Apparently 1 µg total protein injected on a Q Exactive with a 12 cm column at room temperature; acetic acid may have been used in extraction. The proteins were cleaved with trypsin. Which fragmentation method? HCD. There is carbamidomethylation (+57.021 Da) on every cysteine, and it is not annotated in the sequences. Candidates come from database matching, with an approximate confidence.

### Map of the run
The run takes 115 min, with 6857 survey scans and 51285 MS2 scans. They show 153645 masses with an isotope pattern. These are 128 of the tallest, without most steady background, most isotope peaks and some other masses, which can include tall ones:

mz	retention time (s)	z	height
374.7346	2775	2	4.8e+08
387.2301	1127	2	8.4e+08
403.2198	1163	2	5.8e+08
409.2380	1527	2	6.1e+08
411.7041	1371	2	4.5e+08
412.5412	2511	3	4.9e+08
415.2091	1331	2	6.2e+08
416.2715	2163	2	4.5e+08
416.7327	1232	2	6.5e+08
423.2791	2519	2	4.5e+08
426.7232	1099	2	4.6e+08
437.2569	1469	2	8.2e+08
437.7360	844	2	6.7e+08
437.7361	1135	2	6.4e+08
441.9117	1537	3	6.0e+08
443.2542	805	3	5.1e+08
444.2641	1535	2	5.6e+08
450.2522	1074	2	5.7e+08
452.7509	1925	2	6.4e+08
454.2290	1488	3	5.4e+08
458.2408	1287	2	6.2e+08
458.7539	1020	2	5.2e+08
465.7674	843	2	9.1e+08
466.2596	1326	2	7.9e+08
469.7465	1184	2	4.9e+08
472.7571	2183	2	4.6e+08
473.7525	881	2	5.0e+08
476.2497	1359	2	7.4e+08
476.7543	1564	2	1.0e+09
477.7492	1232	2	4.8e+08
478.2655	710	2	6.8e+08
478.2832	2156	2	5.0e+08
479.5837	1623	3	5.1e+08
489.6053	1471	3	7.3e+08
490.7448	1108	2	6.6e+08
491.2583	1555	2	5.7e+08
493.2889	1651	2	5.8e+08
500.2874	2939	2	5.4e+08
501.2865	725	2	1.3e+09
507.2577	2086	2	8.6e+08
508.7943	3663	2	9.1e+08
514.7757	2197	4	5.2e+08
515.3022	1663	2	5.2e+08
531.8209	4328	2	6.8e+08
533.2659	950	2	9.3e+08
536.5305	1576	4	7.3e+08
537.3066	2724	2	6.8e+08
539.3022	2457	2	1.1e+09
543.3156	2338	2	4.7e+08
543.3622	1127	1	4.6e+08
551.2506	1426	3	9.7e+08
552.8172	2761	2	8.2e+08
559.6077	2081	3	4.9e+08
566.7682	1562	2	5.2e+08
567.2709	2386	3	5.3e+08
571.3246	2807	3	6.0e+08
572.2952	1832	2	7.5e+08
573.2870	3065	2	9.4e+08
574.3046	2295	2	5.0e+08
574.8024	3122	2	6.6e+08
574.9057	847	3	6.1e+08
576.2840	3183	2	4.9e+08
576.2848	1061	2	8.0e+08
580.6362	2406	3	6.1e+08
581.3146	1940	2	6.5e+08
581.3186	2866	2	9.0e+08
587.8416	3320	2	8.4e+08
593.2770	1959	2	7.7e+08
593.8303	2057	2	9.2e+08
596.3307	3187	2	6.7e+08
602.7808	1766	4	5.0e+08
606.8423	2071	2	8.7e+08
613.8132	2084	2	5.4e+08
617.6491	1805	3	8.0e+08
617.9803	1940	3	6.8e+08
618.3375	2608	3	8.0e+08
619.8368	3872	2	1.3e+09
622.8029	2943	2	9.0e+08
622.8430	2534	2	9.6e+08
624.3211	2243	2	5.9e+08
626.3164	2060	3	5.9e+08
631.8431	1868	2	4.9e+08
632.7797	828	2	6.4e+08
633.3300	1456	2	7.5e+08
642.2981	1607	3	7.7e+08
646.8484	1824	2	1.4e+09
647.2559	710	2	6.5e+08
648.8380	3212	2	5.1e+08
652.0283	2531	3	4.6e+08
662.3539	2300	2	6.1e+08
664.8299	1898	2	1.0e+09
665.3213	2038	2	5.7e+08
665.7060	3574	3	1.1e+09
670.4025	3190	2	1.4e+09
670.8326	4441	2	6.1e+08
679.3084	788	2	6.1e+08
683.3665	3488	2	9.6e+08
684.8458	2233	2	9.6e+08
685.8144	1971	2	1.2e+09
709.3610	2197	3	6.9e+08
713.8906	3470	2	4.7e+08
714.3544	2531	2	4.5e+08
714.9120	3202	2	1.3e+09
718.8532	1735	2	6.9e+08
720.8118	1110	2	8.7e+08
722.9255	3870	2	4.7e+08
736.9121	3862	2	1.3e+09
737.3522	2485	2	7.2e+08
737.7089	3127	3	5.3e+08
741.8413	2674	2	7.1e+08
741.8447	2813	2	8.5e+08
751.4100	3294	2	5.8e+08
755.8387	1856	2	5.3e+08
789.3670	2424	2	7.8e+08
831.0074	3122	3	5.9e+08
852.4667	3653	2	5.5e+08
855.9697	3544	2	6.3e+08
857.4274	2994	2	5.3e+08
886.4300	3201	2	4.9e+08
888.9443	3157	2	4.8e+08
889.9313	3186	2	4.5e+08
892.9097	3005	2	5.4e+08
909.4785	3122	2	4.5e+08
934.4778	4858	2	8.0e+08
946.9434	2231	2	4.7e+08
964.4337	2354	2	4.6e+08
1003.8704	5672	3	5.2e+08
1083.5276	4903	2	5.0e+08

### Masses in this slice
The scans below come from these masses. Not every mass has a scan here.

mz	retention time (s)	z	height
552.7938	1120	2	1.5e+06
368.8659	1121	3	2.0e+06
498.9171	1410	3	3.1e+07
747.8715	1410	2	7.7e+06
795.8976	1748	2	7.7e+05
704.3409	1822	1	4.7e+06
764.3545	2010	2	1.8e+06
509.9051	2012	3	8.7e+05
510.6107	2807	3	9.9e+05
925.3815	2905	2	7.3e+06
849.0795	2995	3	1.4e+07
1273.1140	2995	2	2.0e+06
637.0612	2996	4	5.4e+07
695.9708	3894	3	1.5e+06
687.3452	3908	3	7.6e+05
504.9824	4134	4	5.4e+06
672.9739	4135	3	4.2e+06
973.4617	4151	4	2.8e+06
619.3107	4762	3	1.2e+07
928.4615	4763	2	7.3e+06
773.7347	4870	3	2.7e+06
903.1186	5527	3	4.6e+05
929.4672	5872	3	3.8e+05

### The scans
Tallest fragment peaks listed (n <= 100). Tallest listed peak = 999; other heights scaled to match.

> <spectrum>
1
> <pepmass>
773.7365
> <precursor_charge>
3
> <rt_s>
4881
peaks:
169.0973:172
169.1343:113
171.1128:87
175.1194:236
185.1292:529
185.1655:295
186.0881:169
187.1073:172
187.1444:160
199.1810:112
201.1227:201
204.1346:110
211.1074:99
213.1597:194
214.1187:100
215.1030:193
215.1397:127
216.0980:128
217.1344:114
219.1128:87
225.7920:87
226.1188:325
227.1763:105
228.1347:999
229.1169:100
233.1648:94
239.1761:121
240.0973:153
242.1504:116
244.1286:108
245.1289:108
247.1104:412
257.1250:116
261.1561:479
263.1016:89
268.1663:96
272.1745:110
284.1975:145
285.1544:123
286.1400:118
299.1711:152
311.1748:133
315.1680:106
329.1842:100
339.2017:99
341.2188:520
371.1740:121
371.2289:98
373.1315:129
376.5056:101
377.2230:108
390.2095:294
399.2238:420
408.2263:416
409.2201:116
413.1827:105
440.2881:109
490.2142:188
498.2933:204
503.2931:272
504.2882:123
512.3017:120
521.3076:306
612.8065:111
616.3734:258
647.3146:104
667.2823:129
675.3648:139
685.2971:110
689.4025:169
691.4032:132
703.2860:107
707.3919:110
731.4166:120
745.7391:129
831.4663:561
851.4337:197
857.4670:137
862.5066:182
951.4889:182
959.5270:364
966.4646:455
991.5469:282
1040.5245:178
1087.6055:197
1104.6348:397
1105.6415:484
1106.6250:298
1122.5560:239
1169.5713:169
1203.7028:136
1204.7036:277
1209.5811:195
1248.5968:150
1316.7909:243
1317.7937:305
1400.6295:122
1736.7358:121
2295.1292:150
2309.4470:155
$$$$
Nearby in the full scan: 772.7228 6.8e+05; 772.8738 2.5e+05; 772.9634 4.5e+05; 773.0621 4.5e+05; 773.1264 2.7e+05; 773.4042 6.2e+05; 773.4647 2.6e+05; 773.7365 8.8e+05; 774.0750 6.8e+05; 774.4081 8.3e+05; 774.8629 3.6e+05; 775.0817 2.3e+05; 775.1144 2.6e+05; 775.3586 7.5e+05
Call: ALVDVLGQVNTSGVDGSWLFNK
Match confidence: very strong, 99%
Fragment annotation:
185.13 b2+
244.13 y2-NH3+
261.16 y2+
284.20 b3+
285.15 GQV internal
299.17 LGQ internal
315.17 VNT internal
371.23 a4+
399.22 b4+
408.23 y3+
498.29 b5+
504.29 y4-NH3+
521.31 y4+
647.31 y12-NH3++
707.39 y5+
851.43 y7+
966.46 y8+
991.55 b10-H2O+
1122.56 y10+
1209.58 y11+

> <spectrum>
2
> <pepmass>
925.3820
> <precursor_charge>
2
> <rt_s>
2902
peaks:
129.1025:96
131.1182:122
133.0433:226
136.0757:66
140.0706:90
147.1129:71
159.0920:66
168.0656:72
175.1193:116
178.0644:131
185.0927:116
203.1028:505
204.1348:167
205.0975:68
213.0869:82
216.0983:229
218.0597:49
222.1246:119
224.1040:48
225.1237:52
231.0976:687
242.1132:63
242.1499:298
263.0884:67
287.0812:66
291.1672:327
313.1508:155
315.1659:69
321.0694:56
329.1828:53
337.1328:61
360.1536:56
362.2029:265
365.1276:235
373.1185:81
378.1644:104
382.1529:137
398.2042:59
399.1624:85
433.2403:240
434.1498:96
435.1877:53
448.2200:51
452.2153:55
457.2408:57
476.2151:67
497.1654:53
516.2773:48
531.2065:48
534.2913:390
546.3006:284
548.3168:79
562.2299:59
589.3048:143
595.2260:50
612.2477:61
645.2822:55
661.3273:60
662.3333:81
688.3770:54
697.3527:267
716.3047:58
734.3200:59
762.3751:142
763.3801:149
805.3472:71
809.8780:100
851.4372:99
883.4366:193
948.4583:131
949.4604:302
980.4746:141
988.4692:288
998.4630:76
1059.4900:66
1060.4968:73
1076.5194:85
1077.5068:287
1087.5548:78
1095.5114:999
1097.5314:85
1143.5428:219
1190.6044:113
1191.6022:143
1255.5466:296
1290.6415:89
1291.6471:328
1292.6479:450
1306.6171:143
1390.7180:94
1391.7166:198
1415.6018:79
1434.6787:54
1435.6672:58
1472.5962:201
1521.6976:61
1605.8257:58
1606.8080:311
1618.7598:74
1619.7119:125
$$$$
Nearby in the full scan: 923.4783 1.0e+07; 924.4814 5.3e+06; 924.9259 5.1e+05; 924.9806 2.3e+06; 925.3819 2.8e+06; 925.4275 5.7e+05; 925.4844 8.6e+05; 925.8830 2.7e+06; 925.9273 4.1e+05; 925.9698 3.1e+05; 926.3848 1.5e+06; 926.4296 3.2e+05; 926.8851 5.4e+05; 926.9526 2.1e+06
Call: TEFGCCPDWYTAASGK
Match confidence: very strong, 99%
Fragment annotation:
129.10 y1-H2O+
133.04 Imm-C(cam)
136.08 Imm-Y
147.11 y1+
159.09 Imm-W
203.10 a2+
204.13 y2+
213.09 b2-H2O+
216.10 ASG internal
231.10 b2+
291.17 y3+
360.15 b3-H2O+
362.20 y4+
365.13 FGC internal
373.12 CPD internal
378.16 b3+
433.24 y5+
435.19 b4+
516.28 y6-H2O+
534.29 y6+
562.23 PDWY internal
595.23 b5+
697.35 y7+
734.32 PDWYTA internal
883.44 y8+
998.46 y9+
1077.51 y10-H2O+
1095.51 y10+
1255.55 y11+
1472.60 y13+

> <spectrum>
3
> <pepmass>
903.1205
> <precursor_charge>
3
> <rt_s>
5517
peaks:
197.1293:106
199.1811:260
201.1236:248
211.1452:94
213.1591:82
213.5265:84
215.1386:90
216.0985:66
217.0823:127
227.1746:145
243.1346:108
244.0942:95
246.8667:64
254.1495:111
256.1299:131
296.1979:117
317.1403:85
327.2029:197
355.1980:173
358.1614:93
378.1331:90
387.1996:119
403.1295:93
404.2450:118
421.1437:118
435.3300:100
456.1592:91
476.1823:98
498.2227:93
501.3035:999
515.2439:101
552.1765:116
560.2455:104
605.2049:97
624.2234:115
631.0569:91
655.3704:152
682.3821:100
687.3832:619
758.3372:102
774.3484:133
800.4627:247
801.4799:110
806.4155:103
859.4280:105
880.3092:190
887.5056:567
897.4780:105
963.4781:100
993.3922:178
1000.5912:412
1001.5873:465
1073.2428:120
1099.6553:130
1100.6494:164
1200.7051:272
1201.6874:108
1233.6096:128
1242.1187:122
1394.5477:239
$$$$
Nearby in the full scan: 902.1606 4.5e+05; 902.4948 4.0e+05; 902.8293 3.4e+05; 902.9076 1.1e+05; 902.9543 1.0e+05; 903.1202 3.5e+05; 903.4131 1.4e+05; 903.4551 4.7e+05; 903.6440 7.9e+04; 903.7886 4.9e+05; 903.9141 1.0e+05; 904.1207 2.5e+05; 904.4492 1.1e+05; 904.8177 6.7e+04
Call: MSSDMAQELQDTGITVISLWPSAVK
Match confidence: very strong, 99%
Fragment annotation:
197.13 IT-H2O internal
201.12 TV internal
213.16 VI internal
215.14 IT internal
216.10 QD-CO internal
217.08 DT internal
243.13 EL internal
244.09 QD internal
256.13 PSA internal
355.20 PSAV internal
403.13 b4-H2O+
404.25 y4+
421.14 b4+
501.30 y5+
552.18 b5+
605.20 b6-H2O+
687.38 y6+
800.46 y7+
880.31 b8+
887.51 y8+
993.39 b9+
1000.59 y9+
1001.59 y9+ isotope
1099.66 y10+
1100.65 y10+ isotope
1200.71 y11+
1394.55 b13+

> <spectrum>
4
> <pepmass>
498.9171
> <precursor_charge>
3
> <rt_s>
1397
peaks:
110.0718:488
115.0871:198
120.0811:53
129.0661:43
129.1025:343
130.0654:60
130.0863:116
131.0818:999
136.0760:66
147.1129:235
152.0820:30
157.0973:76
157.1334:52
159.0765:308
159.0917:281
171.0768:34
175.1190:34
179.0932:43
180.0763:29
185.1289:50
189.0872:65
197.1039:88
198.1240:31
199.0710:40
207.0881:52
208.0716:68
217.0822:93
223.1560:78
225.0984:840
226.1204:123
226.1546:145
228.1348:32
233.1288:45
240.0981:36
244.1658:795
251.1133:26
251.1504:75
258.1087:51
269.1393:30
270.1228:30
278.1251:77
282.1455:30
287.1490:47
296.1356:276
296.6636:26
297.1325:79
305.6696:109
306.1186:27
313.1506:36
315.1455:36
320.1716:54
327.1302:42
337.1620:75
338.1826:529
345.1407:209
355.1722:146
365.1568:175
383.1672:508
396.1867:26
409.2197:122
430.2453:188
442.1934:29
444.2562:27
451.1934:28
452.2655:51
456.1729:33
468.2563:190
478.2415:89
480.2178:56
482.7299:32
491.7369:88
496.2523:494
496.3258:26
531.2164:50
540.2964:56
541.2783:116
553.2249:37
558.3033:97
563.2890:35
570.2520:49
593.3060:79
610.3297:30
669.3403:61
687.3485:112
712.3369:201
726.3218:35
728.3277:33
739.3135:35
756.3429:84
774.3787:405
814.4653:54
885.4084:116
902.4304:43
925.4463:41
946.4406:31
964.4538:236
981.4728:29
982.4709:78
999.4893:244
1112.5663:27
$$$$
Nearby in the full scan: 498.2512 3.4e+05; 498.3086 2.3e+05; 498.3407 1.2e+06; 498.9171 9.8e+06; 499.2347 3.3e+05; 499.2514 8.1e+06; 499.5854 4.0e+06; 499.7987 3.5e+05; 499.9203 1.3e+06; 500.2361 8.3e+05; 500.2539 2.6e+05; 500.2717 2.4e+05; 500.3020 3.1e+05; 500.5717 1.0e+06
Call: SASHIPQSEQWPK
Match confidence: very strong, 98%
Fragment annotation:
110.07 Imm-H
129.10 y1-H2O+
130.09 y1-NH3+
131.08 a2+
147.11 y1+
159.08 b2+
159.09 Imm-W
189.09 SE-CO internal
197.10 SH-CO internal
198.12 PQ-CO internal
199.07 SE-H2O internal
207.09 SH-H2O internal
217.08 SE internal
223.16 HI-CO internal
225.10 SH internal
226.12 PQ internal
226.15 y2-H2O+
240.10 EQ-H2O internal
244.17 y2+
251.15 HI internal
258.11 EQ internal
278.13 ASH-H2O internal
287.15 QW-CO internal
296.14 ASH internal
313.15 PQS internal
315.15 QW internal
320.17 SHI-H2O internal
327.13 QSE-H2O internal
338.18 SHI internal
345.14 QSE internal
355.17 a4+
365.16 b4-H2O+
383.17 b4+
396.19 b8-NH3++
409.22 ASHI internal
430.25 y3+
442.19 PQSE internal
468.26 a5+
478.24 b5-H2O+
491.74 y8-NH3++
496.25 b5+
531.22 SEQW internal
540.30 y4-H2O+
541.28 y4-NH3+
558.30 y4+
570.25 PQSEQ internal
593.31 b6+
669.34 y5-H2O+
687.35 y5+
774.38 y6+
885.41 y7-NH3+
902.43 y7+
981.47 y8-H2O+
982.47 y8-NH3+
999.49 y8+
1112.57 y9+

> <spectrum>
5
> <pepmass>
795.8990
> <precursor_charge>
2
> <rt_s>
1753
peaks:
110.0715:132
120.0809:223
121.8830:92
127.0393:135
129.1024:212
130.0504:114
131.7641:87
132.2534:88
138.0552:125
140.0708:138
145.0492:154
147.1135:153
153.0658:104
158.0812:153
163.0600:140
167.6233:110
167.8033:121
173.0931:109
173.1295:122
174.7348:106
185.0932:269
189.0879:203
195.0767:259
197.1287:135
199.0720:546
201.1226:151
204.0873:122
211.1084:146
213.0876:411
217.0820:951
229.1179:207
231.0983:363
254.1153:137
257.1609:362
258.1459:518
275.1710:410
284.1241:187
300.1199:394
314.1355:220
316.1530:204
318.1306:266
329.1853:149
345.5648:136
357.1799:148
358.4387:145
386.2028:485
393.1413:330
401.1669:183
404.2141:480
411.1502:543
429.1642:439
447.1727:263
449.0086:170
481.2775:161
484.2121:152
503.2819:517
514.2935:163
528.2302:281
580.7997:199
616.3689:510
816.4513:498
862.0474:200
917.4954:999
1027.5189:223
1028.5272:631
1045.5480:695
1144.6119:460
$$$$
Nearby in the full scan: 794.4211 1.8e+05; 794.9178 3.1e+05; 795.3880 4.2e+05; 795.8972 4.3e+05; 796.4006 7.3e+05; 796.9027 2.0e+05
Call: ETSEVQTAEIVEQK
Match confidence: very strong, 99%
Fragment annotation:
129.10 y1-H2O+
147.11 y1+
173.09 TA internal
189.09 TS internal
199.07 SE-H2O internal
201.12 EV-CO internal
211.11 EV-H2O internal
213.09 b2-H2O+
217.08 SE internal
229.12 EV internal
231.10 b2+
257.16 y2-H2O+
258.15 y2-NH3+
275.17 y2+
300.12 b3-H2O+
316.15 SEV internal
318.13 b3+
329.19 VQT internal
357.18 EVQ internal
386.20 y3-H2O+
404.21 y3+
429.16 b4-H2O+
447.17 b4+
503.28 y4+
528.23 b5-H2O+
616.37 y5+
816.45 y7+
917.50 y8+
1028.53 y9-NH3+
1045.55 y9+
1144.61 y10+

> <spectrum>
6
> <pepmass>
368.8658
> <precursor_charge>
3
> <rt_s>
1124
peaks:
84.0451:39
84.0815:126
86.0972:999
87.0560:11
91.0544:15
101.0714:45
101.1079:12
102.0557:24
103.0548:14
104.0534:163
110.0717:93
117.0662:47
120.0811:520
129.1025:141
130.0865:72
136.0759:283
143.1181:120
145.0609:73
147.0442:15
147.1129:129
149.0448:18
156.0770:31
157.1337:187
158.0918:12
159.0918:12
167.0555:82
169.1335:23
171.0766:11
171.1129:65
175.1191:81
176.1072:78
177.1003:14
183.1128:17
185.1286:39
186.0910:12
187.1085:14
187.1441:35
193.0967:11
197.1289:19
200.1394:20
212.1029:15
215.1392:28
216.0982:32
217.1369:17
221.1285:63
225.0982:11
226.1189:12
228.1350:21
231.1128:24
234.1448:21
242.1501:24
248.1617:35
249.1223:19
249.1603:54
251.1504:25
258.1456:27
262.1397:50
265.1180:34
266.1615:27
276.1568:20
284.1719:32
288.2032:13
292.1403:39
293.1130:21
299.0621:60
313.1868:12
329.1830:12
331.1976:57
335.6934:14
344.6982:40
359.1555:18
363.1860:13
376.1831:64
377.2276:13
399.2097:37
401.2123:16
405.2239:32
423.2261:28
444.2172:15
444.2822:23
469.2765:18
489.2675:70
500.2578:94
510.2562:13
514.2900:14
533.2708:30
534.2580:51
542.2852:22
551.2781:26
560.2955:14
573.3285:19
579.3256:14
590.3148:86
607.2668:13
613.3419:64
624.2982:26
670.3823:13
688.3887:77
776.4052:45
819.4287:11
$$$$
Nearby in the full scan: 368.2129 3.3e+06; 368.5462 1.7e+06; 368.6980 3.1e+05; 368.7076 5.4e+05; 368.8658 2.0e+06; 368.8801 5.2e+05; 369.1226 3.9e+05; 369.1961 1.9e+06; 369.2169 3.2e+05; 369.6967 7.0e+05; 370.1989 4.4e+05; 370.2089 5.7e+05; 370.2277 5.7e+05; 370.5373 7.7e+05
Call: SGALYLTSHR
Match confidence: very strong, 99%
Fragment annotation:
86.10 Imm-L/I
110.07 Imm-H
117.07 a2+
136.08 Imm-Y
145.06 b2+
158.09 y1-NH3+
175.12 y1+
216.10 b3+
242.15 GAL internal
329.18 b4+
363.19 precursor-NH3+++
399.21 y3+
500.26 y4+
613.34 y5+
776.41 y6+

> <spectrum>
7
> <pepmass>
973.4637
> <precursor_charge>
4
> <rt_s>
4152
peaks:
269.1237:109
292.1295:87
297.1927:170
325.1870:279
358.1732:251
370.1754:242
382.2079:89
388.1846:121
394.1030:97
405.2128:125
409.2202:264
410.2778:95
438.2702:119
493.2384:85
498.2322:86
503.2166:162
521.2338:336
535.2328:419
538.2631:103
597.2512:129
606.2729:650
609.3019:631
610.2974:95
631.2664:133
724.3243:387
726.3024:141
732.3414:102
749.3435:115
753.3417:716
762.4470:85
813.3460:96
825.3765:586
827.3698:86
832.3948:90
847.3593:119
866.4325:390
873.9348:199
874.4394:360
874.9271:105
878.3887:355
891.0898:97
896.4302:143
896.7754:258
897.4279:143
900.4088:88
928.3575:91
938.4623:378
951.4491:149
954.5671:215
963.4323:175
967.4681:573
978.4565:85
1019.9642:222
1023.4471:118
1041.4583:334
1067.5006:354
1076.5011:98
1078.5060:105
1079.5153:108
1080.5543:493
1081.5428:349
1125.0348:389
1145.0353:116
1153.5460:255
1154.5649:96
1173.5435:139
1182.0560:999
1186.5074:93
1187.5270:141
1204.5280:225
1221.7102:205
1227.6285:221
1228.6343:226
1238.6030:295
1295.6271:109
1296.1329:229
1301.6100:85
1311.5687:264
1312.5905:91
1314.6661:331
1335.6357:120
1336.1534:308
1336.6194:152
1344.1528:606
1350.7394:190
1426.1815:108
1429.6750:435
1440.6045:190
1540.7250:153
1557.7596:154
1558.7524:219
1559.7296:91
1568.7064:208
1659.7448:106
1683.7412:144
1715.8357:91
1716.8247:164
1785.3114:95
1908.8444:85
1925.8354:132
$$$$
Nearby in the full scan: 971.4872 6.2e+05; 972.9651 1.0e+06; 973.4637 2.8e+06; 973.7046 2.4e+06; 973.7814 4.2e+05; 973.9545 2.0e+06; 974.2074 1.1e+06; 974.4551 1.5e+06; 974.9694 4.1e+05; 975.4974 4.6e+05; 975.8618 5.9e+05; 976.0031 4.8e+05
Call: TQQYIDEYYPNIGGPLLNQDKEEDELTDAESFR
Match confidence: strong, 90%
Fragment annotation:
292.13 QY internal
325.19 PNI internal
358.17 b3+
382.21 PNIG internal
405.21 QYI internal
409.22 y3+
438.27 PLLN internal
493.24 a4+
503.22 b4-H2O+
521.23 b4+
538.26 y4+
609.30 y5+
724.32 y6+
749.34 b6+
825.38 y7+
878.39 b7+
896.43 y24+++
938.46 y8+
963.43 y16++
1019.96 y17++
1023.45 b8-H2O+
1041.46 b8+
1067.50 y9+
1076.50 y18++
1125.03 y19++
1145.04 y20-NH3++
1153.55 y20++
1173.54 y21-NH3++
1182.06 y21++
1186.51 b9-H2O+
1204.53 b9+
1238.60 y22++
1295.63 y23++
1296.13 y23++ isotope
1311.57 y11+
1335.64 y24-NH3++
1344.15 y24++
1440.60 y12+
1568.71 y13+
1683.74 y14+
1785.31 b31++
1908.84 y16-NH3+
1925.84 y16+

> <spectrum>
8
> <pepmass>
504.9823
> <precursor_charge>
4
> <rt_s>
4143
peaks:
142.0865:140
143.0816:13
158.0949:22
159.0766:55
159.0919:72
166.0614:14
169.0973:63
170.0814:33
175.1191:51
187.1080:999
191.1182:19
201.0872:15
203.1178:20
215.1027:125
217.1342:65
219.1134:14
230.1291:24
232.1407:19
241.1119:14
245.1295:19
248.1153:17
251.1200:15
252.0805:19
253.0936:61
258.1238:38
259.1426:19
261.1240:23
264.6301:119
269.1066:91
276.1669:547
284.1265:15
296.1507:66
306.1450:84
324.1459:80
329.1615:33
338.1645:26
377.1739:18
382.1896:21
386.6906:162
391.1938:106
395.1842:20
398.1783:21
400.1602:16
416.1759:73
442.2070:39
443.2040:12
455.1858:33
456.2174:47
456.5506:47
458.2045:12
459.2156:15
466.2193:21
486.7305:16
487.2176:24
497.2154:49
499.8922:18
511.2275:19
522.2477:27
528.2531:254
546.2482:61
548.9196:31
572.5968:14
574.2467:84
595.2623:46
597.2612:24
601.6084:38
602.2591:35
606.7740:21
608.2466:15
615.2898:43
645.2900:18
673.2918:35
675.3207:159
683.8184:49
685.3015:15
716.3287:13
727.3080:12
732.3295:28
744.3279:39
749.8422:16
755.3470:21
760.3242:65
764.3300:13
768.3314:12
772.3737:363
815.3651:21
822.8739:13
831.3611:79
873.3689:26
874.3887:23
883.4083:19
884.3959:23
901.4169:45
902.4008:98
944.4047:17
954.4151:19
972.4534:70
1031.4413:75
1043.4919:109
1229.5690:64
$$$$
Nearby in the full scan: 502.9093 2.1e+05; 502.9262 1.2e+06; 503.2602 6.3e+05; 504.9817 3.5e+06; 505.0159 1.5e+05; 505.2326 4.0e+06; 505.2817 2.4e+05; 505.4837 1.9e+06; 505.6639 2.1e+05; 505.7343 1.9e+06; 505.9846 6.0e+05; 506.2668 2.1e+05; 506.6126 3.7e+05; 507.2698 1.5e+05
Call: DVSAFMHWAAEPFHDTR
Match confidence: very strong, 99%
Fragment annotation:
143.08 AA internal
158.09 y1-NH3+
159.08 SA internal
159.09 Imm-W
175.12 y1+
187.11 a2+
191.12 AF-CO internal
201.09 AE internal
215.10 b2+
217.13 PF-CO internal
219.11 AF internal
230.13 WA-CO internal
241.11 MH-CO internal
245.13 PF internal
253.09 HD internal
258.12 WA internal
259.14 y2-NH3+
264.63 y4++
269.11 MH internal
276.17 y2+
284.13 b3-H2O+
296.15 HW-CO internal
306.15 SAF internal
324.15 HW internal
329.16 y5-H2O++
338.16 y5++
382.19 PFH internal
386.69 y6++
391.19 y3+
395.18 HWA internal
400.16 FHD internal
416.18 FMH internal
442.21 y7-H2O++
455.19 MHW internal
456.22 y11+++
456.55 y11+++ isotope
458.20 WAAE internal
466.22 HWAA internal
486.73 y8++
497.22 PFHD internal
499.89 y12+++
511.23 y4-NH3+
522.25 y9++
528.25 y4+
548.92 y13+++
572.60 y14+++
601.61 y15+++
602.26 FMHW internal
606.77 y10-NH3++
615.29 y10++
675.32 y5+
683.82 y11++
755.35 y6-NH3+
772.37 y6+
822.87 y13++
883.41 y7-H2O+
884.40 y7-NH3+
901.42 y7+
972.45 y8+
1043.49 y9+
1229.57 y10+

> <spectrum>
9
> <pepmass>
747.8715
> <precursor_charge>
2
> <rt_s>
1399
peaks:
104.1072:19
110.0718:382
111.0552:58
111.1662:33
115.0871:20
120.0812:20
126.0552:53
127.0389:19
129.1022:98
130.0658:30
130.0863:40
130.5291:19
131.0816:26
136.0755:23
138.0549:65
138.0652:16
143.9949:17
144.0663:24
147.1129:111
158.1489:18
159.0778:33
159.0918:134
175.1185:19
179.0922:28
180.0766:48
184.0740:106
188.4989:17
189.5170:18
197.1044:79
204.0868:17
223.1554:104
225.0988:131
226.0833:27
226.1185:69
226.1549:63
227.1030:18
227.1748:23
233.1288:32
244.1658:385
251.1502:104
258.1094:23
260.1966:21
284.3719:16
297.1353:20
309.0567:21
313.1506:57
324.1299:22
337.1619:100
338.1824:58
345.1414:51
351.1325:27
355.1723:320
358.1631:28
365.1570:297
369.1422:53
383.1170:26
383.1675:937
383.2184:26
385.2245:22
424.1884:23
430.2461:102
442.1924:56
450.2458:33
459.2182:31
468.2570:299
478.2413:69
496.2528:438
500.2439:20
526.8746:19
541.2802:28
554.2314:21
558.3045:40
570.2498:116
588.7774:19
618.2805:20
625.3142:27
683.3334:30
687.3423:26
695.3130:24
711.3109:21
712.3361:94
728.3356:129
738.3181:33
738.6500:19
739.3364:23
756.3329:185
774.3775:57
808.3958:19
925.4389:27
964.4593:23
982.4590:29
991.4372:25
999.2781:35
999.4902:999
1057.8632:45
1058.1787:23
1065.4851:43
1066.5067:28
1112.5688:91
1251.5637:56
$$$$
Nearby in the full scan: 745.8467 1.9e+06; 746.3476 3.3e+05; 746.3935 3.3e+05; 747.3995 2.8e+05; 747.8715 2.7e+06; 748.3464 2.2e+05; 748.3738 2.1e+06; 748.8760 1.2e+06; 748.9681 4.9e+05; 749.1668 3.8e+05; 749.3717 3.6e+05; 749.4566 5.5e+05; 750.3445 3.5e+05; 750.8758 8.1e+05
The same neutral mass as scan 4, in a different charge state and at about the same time. The peaks in common include that scan's y1+, y2+, y3+, y4+, y5+, y6+, y8+ and y9+.
Call: SASHIPQSEQWPK
Match confidence: very strong, 99%
Fragment annotation:
110.07 Imm-H
129.10 y1-H2O+
130.09 y1-NH3+
131.08 a2+
147.11 y1+
159.08 b2+
159.09 Imm-W
197.10 SH-CO internal
223.16 HI-CO internal
225.10 SH internal
226.12 PQ internal
226.15 y2-H2O+
244.17 y2+
251.15 HI internal
258.11 EQ internal
313.15 PQS internal
338.18 SHI internal
345.14 QSE internal
355.17 a4+
365.16 b4-H2O+
383.17 b4+
430.25 y3+
442.19 PQSE internal
468.26 a5+
478.24 b5-H2O+
496.25 b5+
500.24 y8++
541.28 y4-NH3+
558.30 y4+
570.25 PQSEQ internal
625.31 y10++
687.34 y5+
756.33 PQSEQW internal
774.38 y6+
808.40 b8+
982.46 y8-NH3+
999.49 y8+
1065.49 b10+
1112.57 y9+
1251.56 b11+

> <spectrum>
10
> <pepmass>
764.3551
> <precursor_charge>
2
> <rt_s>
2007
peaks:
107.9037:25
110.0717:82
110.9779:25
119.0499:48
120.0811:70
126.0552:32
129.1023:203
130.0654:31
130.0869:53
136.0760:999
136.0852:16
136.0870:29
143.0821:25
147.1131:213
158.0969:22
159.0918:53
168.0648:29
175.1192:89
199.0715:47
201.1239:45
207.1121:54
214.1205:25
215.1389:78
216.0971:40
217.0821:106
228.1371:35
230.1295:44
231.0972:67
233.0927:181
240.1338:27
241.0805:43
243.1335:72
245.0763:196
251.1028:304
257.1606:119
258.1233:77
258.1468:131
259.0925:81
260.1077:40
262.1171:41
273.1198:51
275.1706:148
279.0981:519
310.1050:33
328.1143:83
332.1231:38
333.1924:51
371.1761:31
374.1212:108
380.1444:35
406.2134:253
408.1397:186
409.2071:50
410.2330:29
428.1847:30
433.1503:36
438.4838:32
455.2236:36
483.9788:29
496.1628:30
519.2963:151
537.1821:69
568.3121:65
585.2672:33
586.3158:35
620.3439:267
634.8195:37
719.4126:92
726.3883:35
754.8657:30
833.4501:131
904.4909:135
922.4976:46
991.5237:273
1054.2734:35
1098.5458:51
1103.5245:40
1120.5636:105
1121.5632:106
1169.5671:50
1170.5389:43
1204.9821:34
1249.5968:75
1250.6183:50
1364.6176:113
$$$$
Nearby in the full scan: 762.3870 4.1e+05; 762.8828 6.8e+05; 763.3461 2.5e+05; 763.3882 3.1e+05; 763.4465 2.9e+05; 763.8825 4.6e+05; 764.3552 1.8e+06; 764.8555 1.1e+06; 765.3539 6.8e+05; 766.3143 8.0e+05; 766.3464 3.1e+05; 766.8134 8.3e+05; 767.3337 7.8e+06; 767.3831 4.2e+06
Call: YDEESANVTLMQK
Match confidence: very strong, 99%
Fragment annotation:
129.10 y1-H2O+
130.09 y1-NH3+
136.08 Imm-Y
147.11 y1+
199.07 ES-H2O internal
201.12 VT internal
214.12 NV internal
215.14 TL internal
217.08 ES internal
231.10 EE-CO internal
241.08 EE-H2O internal
245.08 DE internal
251.10 a2+
257.16 y2-H2O+
258.15 y2-NH3+
259.09 EE internal
260.11 MQ internal
273.12 SAN internal
275.17 y2+
279.10 b2+
374.12 DEE internal
380.14 a3+
406.21 y3+
408.14 b3+
519.30 y4+
537.18 b4+
620.34 y5+
719.41 y6+
833.45 y7+
904.49 y8+
991.52 y9+
1120.56 y10+
1121.56 y10+ isotope
1249.60 y11+

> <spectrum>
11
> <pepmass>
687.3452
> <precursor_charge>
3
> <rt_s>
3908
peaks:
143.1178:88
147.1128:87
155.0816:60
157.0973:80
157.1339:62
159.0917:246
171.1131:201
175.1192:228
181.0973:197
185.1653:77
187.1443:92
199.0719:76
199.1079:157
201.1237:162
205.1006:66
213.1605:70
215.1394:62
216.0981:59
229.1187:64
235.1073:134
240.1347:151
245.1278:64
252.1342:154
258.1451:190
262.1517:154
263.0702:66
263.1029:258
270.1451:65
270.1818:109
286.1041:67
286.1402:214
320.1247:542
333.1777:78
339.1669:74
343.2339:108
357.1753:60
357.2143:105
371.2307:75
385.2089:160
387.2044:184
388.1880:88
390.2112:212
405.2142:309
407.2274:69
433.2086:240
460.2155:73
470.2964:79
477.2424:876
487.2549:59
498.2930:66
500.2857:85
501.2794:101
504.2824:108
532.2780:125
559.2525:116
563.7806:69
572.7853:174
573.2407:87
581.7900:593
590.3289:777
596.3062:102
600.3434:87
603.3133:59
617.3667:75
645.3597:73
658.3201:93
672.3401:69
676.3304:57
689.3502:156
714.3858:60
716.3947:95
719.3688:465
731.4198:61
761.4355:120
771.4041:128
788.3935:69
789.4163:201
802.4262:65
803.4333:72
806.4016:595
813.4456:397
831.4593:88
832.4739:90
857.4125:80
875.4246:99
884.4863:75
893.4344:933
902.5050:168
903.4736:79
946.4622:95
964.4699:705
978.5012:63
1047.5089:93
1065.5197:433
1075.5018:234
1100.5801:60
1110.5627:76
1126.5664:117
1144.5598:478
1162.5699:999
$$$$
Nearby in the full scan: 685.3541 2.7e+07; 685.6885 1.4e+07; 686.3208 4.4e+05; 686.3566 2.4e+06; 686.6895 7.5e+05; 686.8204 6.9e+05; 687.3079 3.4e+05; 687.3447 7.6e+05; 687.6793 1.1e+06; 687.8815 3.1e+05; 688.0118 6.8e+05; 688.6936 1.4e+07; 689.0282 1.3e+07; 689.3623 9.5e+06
Call: VSACSDLLNWTPGVNLDAK
Match confidence: strong, 90%
Fragment annotation:
147.11 y1+
159.09 Imm-W
201.12 y2-NH3+
240.13 b3-H2O+
258.15 b3+
333.18 y3+
407.23 y8++
716.39 y7+
813.45 y8+
893.43 y16-NH3++
1100.58 y10+

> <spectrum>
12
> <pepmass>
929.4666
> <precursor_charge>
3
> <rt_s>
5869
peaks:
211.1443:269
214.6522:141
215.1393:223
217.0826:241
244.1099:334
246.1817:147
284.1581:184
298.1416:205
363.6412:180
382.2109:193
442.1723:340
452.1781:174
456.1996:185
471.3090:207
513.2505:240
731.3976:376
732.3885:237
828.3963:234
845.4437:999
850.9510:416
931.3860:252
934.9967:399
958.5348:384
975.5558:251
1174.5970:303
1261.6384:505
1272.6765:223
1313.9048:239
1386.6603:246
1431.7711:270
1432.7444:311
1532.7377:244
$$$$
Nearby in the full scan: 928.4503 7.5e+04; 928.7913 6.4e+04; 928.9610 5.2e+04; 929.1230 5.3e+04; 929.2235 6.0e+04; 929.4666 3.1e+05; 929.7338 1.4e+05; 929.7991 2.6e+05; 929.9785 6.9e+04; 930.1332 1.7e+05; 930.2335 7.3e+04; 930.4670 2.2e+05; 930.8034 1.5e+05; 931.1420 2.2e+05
Call: GWDTVEENPLLTGLSDTINGAEDLVK
Match confidence: strong, 90%
Fragment annotation:
211.14 PL internal
215.14 LT internal
217.08 DT internal
244.11 b2+
246.18 y2+
442.17 b4-H2O+
731.40 y7+
845.44 y8+
931.39 b8+
958.53 y9+
1174.60 y11+
1261.64 y12+

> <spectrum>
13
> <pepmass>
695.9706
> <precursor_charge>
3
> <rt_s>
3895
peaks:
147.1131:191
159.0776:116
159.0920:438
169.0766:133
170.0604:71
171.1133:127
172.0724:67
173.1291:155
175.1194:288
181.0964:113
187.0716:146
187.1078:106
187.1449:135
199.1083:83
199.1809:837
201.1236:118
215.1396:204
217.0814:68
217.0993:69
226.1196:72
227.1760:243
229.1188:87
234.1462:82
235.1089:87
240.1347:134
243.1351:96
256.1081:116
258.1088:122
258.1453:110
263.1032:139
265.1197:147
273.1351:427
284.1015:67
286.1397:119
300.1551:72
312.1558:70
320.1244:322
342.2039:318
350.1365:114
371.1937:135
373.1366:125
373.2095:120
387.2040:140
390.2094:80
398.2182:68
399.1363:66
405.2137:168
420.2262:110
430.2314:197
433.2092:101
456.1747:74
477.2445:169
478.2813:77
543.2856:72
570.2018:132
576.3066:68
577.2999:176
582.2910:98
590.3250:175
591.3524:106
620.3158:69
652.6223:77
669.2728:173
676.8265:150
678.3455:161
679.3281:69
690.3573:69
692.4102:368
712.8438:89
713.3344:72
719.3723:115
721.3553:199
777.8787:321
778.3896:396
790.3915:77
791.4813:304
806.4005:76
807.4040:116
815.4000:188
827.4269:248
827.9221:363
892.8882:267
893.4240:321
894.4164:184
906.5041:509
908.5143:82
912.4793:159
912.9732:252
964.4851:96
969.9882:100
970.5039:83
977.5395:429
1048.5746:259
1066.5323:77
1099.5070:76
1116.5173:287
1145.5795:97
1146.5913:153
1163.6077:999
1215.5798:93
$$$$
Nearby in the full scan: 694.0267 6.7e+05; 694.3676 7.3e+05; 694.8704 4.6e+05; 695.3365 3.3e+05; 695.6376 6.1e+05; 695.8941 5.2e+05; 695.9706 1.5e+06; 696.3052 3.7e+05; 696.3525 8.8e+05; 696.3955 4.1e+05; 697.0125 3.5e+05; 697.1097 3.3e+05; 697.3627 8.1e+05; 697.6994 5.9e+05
Call: NWDDMAHVWDHTFGPEK picked at isotope +1
Match confidence: very strong, 98%
Fragment annotation:
147.11 y1+
159.09 Imm-W
187.11 y3++
258.15 y2-H2O+
273.14 a2+
284.10 b2-NH3+
373.21 y3+
399.14 b3-NH3+
430.23 y4+
577.30 y5+
676.83 y11++
678.35 y6+
815.40 y7+
892.89 y15++
1116.52 y9+
1215.58 y10+

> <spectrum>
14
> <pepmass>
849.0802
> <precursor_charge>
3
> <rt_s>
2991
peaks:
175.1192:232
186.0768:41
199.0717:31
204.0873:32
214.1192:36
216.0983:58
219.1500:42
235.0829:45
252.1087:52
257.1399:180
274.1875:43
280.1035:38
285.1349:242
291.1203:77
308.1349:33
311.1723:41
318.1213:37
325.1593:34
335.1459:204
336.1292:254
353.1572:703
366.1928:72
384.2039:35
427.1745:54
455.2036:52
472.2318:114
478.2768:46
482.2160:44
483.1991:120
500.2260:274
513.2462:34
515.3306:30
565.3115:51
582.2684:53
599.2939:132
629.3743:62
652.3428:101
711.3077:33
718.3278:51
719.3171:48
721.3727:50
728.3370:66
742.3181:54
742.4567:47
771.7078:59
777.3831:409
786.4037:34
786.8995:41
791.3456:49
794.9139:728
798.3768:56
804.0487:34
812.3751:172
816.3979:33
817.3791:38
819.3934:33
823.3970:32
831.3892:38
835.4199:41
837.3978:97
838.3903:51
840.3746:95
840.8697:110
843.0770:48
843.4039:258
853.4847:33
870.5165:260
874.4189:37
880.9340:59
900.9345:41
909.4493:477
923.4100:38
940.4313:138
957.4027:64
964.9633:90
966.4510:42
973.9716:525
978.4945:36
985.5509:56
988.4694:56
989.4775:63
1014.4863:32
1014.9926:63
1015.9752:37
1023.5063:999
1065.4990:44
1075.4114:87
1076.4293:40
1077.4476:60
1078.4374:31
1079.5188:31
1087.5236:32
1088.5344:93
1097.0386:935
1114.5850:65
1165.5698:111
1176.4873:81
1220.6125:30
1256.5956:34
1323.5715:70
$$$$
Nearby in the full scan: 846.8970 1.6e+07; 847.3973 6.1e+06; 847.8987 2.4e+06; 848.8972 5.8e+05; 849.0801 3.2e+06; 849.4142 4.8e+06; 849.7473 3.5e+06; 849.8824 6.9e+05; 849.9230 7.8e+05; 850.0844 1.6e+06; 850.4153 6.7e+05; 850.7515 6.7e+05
Call: TNHFVEGGDFGNREDQINNLLR
Match confidence: very strong, 98%
Fragment annotation:
175.12 y1+
199.07 b2-NH3+
216.10 b2+
252.11 NH internal
257.14 HF-CO internal
285.13 HF internal
325.16 a3+
335.15 b3-H2O+
336.13 b3-NH3+
353.16 b3+
384.20 HFV internal
472.23 a4+
482.22 b4-H2O+
483.20 b4-NH3+
500.23 b4+
513.25 HFVE internal
515.33 y4+
582.27 b5-NH3+
599.29 b5+
629.37 y5+
711.31 b6-NH3+
721.37 y12++
728.34 b6+
742.46 y6+
777.38 y20+++
786.40 y13-NH3++
786.90 y13-NH3++ isotope
794.91 y13++
843.08 precursor-H2O+++
843.40 precursor-NH3+++
853.48 y7-NH3+
870.52 y7+
880.93 y15++
900.93 y16-NH3++
909.45 y16++
957.40 b9+
964.96 y17-H2O++
973.97 y17++
985.55 y8+
1014.99 y18-NH3++
1023.51 y18++
1088.53 y19-NH3++
1097.04 y19++
1114.59 y9+
1165.57 y20++

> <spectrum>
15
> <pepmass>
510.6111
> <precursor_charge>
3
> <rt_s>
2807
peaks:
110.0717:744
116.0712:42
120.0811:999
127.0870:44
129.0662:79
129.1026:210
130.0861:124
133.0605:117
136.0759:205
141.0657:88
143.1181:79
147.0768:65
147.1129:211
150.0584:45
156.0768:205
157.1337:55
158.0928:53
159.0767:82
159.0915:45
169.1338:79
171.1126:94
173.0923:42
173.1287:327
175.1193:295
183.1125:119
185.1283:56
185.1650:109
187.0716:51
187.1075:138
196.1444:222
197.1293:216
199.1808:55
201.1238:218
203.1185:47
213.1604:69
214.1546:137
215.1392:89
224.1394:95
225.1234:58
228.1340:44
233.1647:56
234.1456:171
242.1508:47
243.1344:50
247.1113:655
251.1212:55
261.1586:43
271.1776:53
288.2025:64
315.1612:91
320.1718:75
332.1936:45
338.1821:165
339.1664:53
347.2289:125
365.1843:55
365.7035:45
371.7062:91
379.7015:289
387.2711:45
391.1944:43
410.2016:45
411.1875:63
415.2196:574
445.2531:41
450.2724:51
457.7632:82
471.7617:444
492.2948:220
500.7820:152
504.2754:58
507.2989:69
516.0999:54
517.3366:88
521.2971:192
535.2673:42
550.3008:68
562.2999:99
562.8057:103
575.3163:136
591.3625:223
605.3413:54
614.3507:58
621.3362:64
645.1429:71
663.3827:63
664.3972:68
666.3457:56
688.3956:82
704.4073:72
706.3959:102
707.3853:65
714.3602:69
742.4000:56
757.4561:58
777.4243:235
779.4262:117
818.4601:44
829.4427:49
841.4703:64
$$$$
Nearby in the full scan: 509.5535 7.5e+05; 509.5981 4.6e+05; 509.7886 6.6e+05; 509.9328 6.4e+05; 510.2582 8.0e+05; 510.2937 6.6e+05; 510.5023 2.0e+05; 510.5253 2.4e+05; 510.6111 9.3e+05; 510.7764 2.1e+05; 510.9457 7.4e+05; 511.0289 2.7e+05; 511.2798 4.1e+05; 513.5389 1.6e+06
Call: SLHPSVHALVLEPM
Match confidence: very strong, 99%
Fragment annotation:
110.07 Imm-H
150.06 y1+
173.13 a2+
183.11 b2-H2O+
201.12 b2+
247.11 y2+
320.17 b3-H2O+
338.18 b3+
379.70 b7++
415.22 b8++
471.76 b9++
521.30 b10++
605.34 PSVHAL internal
621.34 b6+

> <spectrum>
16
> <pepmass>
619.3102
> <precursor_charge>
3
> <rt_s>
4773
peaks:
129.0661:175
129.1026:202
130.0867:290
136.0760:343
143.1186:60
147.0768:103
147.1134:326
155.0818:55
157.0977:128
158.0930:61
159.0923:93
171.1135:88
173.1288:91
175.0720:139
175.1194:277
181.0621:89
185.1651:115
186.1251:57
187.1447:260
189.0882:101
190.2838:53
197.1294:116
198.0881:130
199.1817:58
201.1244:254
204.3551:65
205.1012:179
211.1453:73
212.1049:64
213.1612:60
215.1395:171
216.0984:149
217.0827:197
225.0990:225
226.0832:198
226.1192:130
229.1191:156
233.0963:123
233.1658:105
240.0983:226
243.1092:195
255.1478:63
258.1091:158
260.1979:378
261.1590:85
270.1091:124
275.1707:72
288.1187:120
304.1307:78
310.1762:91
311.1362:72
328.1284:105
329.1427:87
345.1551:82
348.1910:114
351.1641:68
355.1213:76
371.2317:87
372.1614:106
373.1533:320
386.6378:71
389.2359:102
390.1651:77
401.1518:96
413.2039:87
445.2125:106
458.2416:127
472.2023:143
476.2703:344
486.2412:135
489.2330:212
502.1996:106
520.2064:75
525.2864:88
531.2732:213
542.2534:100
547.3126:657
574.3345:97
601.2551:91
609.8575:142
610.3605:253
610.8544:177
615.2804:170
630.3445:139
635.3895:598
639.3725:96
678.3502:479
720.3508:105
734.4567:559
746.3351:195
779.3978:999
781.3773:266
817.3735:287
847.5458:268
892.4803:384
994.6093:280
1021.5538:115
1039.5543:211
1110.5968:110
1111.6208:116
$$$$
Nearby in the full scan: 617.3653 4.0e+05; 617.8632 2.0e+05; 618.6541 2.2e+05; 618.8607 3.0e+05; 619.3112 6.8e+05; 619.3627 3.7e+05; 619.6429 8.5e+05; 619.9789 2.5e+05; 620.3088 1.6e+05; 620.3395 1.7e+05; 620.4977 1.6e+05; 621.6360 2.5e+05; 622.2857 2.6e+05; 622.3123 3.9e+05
Call: SSTNVEQAFLTMASEIK
Match confidence: very strong, 99%
Fragment annotation:
129.10 y1-H2O+
130.09 y1-NH3+
147.08 a2+
147.11 y1+
175.07 b2+
258.11 b3-H2O+
260.20 y2+
270.11 ASE-H2O internal
288.12 ASE internal
371.23 y3-H2O+
389.24 y3+
390.17 b4+
472.20 b5-NH3+
476.27 y4+
489.23 b5+
547.31 y5+
601.26 b6-NH3+
678.35 y6+
746.34 b7+
779.40 y7+
817.37 b8+
892.48 y8+
1021.55 y9-H2O+
1039.55 y9+
1110.60 y10+

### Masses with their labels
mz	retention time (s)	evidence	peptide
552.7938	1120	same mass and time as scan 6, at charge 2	SGALYLTSHR
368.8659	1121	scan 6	SGALYLTSHR
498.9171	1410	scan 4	SASHIPQSEQWPK
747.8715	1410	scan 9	SASHIPQSEQWPK
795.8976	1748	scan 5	ETSEVQTAEIVEQK
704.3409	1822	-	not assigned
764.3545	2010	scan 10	YDEESANVTLMQK
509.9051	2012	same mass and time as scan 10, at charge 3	YDEESANVTLMQK
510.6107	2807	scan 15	SLHPSVHALVLEPM
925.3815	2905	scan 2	TEFGCCPDWYTAASGK
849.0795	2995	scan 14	TNHFVEGGDFGNREDQINNLLR
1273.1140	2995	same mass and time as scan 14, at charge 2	TNHFVEGGDFGNREDQINNLLR
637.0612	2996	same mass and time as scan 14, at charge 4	TNHFVEGGDFGNREDQINNLLR
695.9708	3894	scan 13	NWDDMAHVWDHTFGPEK picked at isotope +1
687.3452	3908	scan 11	VSACSDLLNWTPGVNLDAK
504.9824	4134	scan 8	DVSAFMHWAAEPFHDTR
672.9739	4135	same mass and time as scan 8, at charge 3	DVSAFMHWAAEPFHDTR
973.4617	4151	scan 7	TQQYIDEYYPNIGGPLLNQDKEEDELTDAESFR
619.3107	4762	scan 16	SSTNVEQAFLTMASEIK
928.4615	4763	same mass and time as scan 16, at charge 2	SSTNVEQAFLTMASEIK
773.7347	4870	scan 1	ALVDVLGQVNTSGVDGSWLFNK
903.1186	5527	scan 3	MSSDMAQELQDTGITVISLWPSAVK
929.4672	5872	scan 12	GWDTVEENPLLTGLSDTINGAEDLVK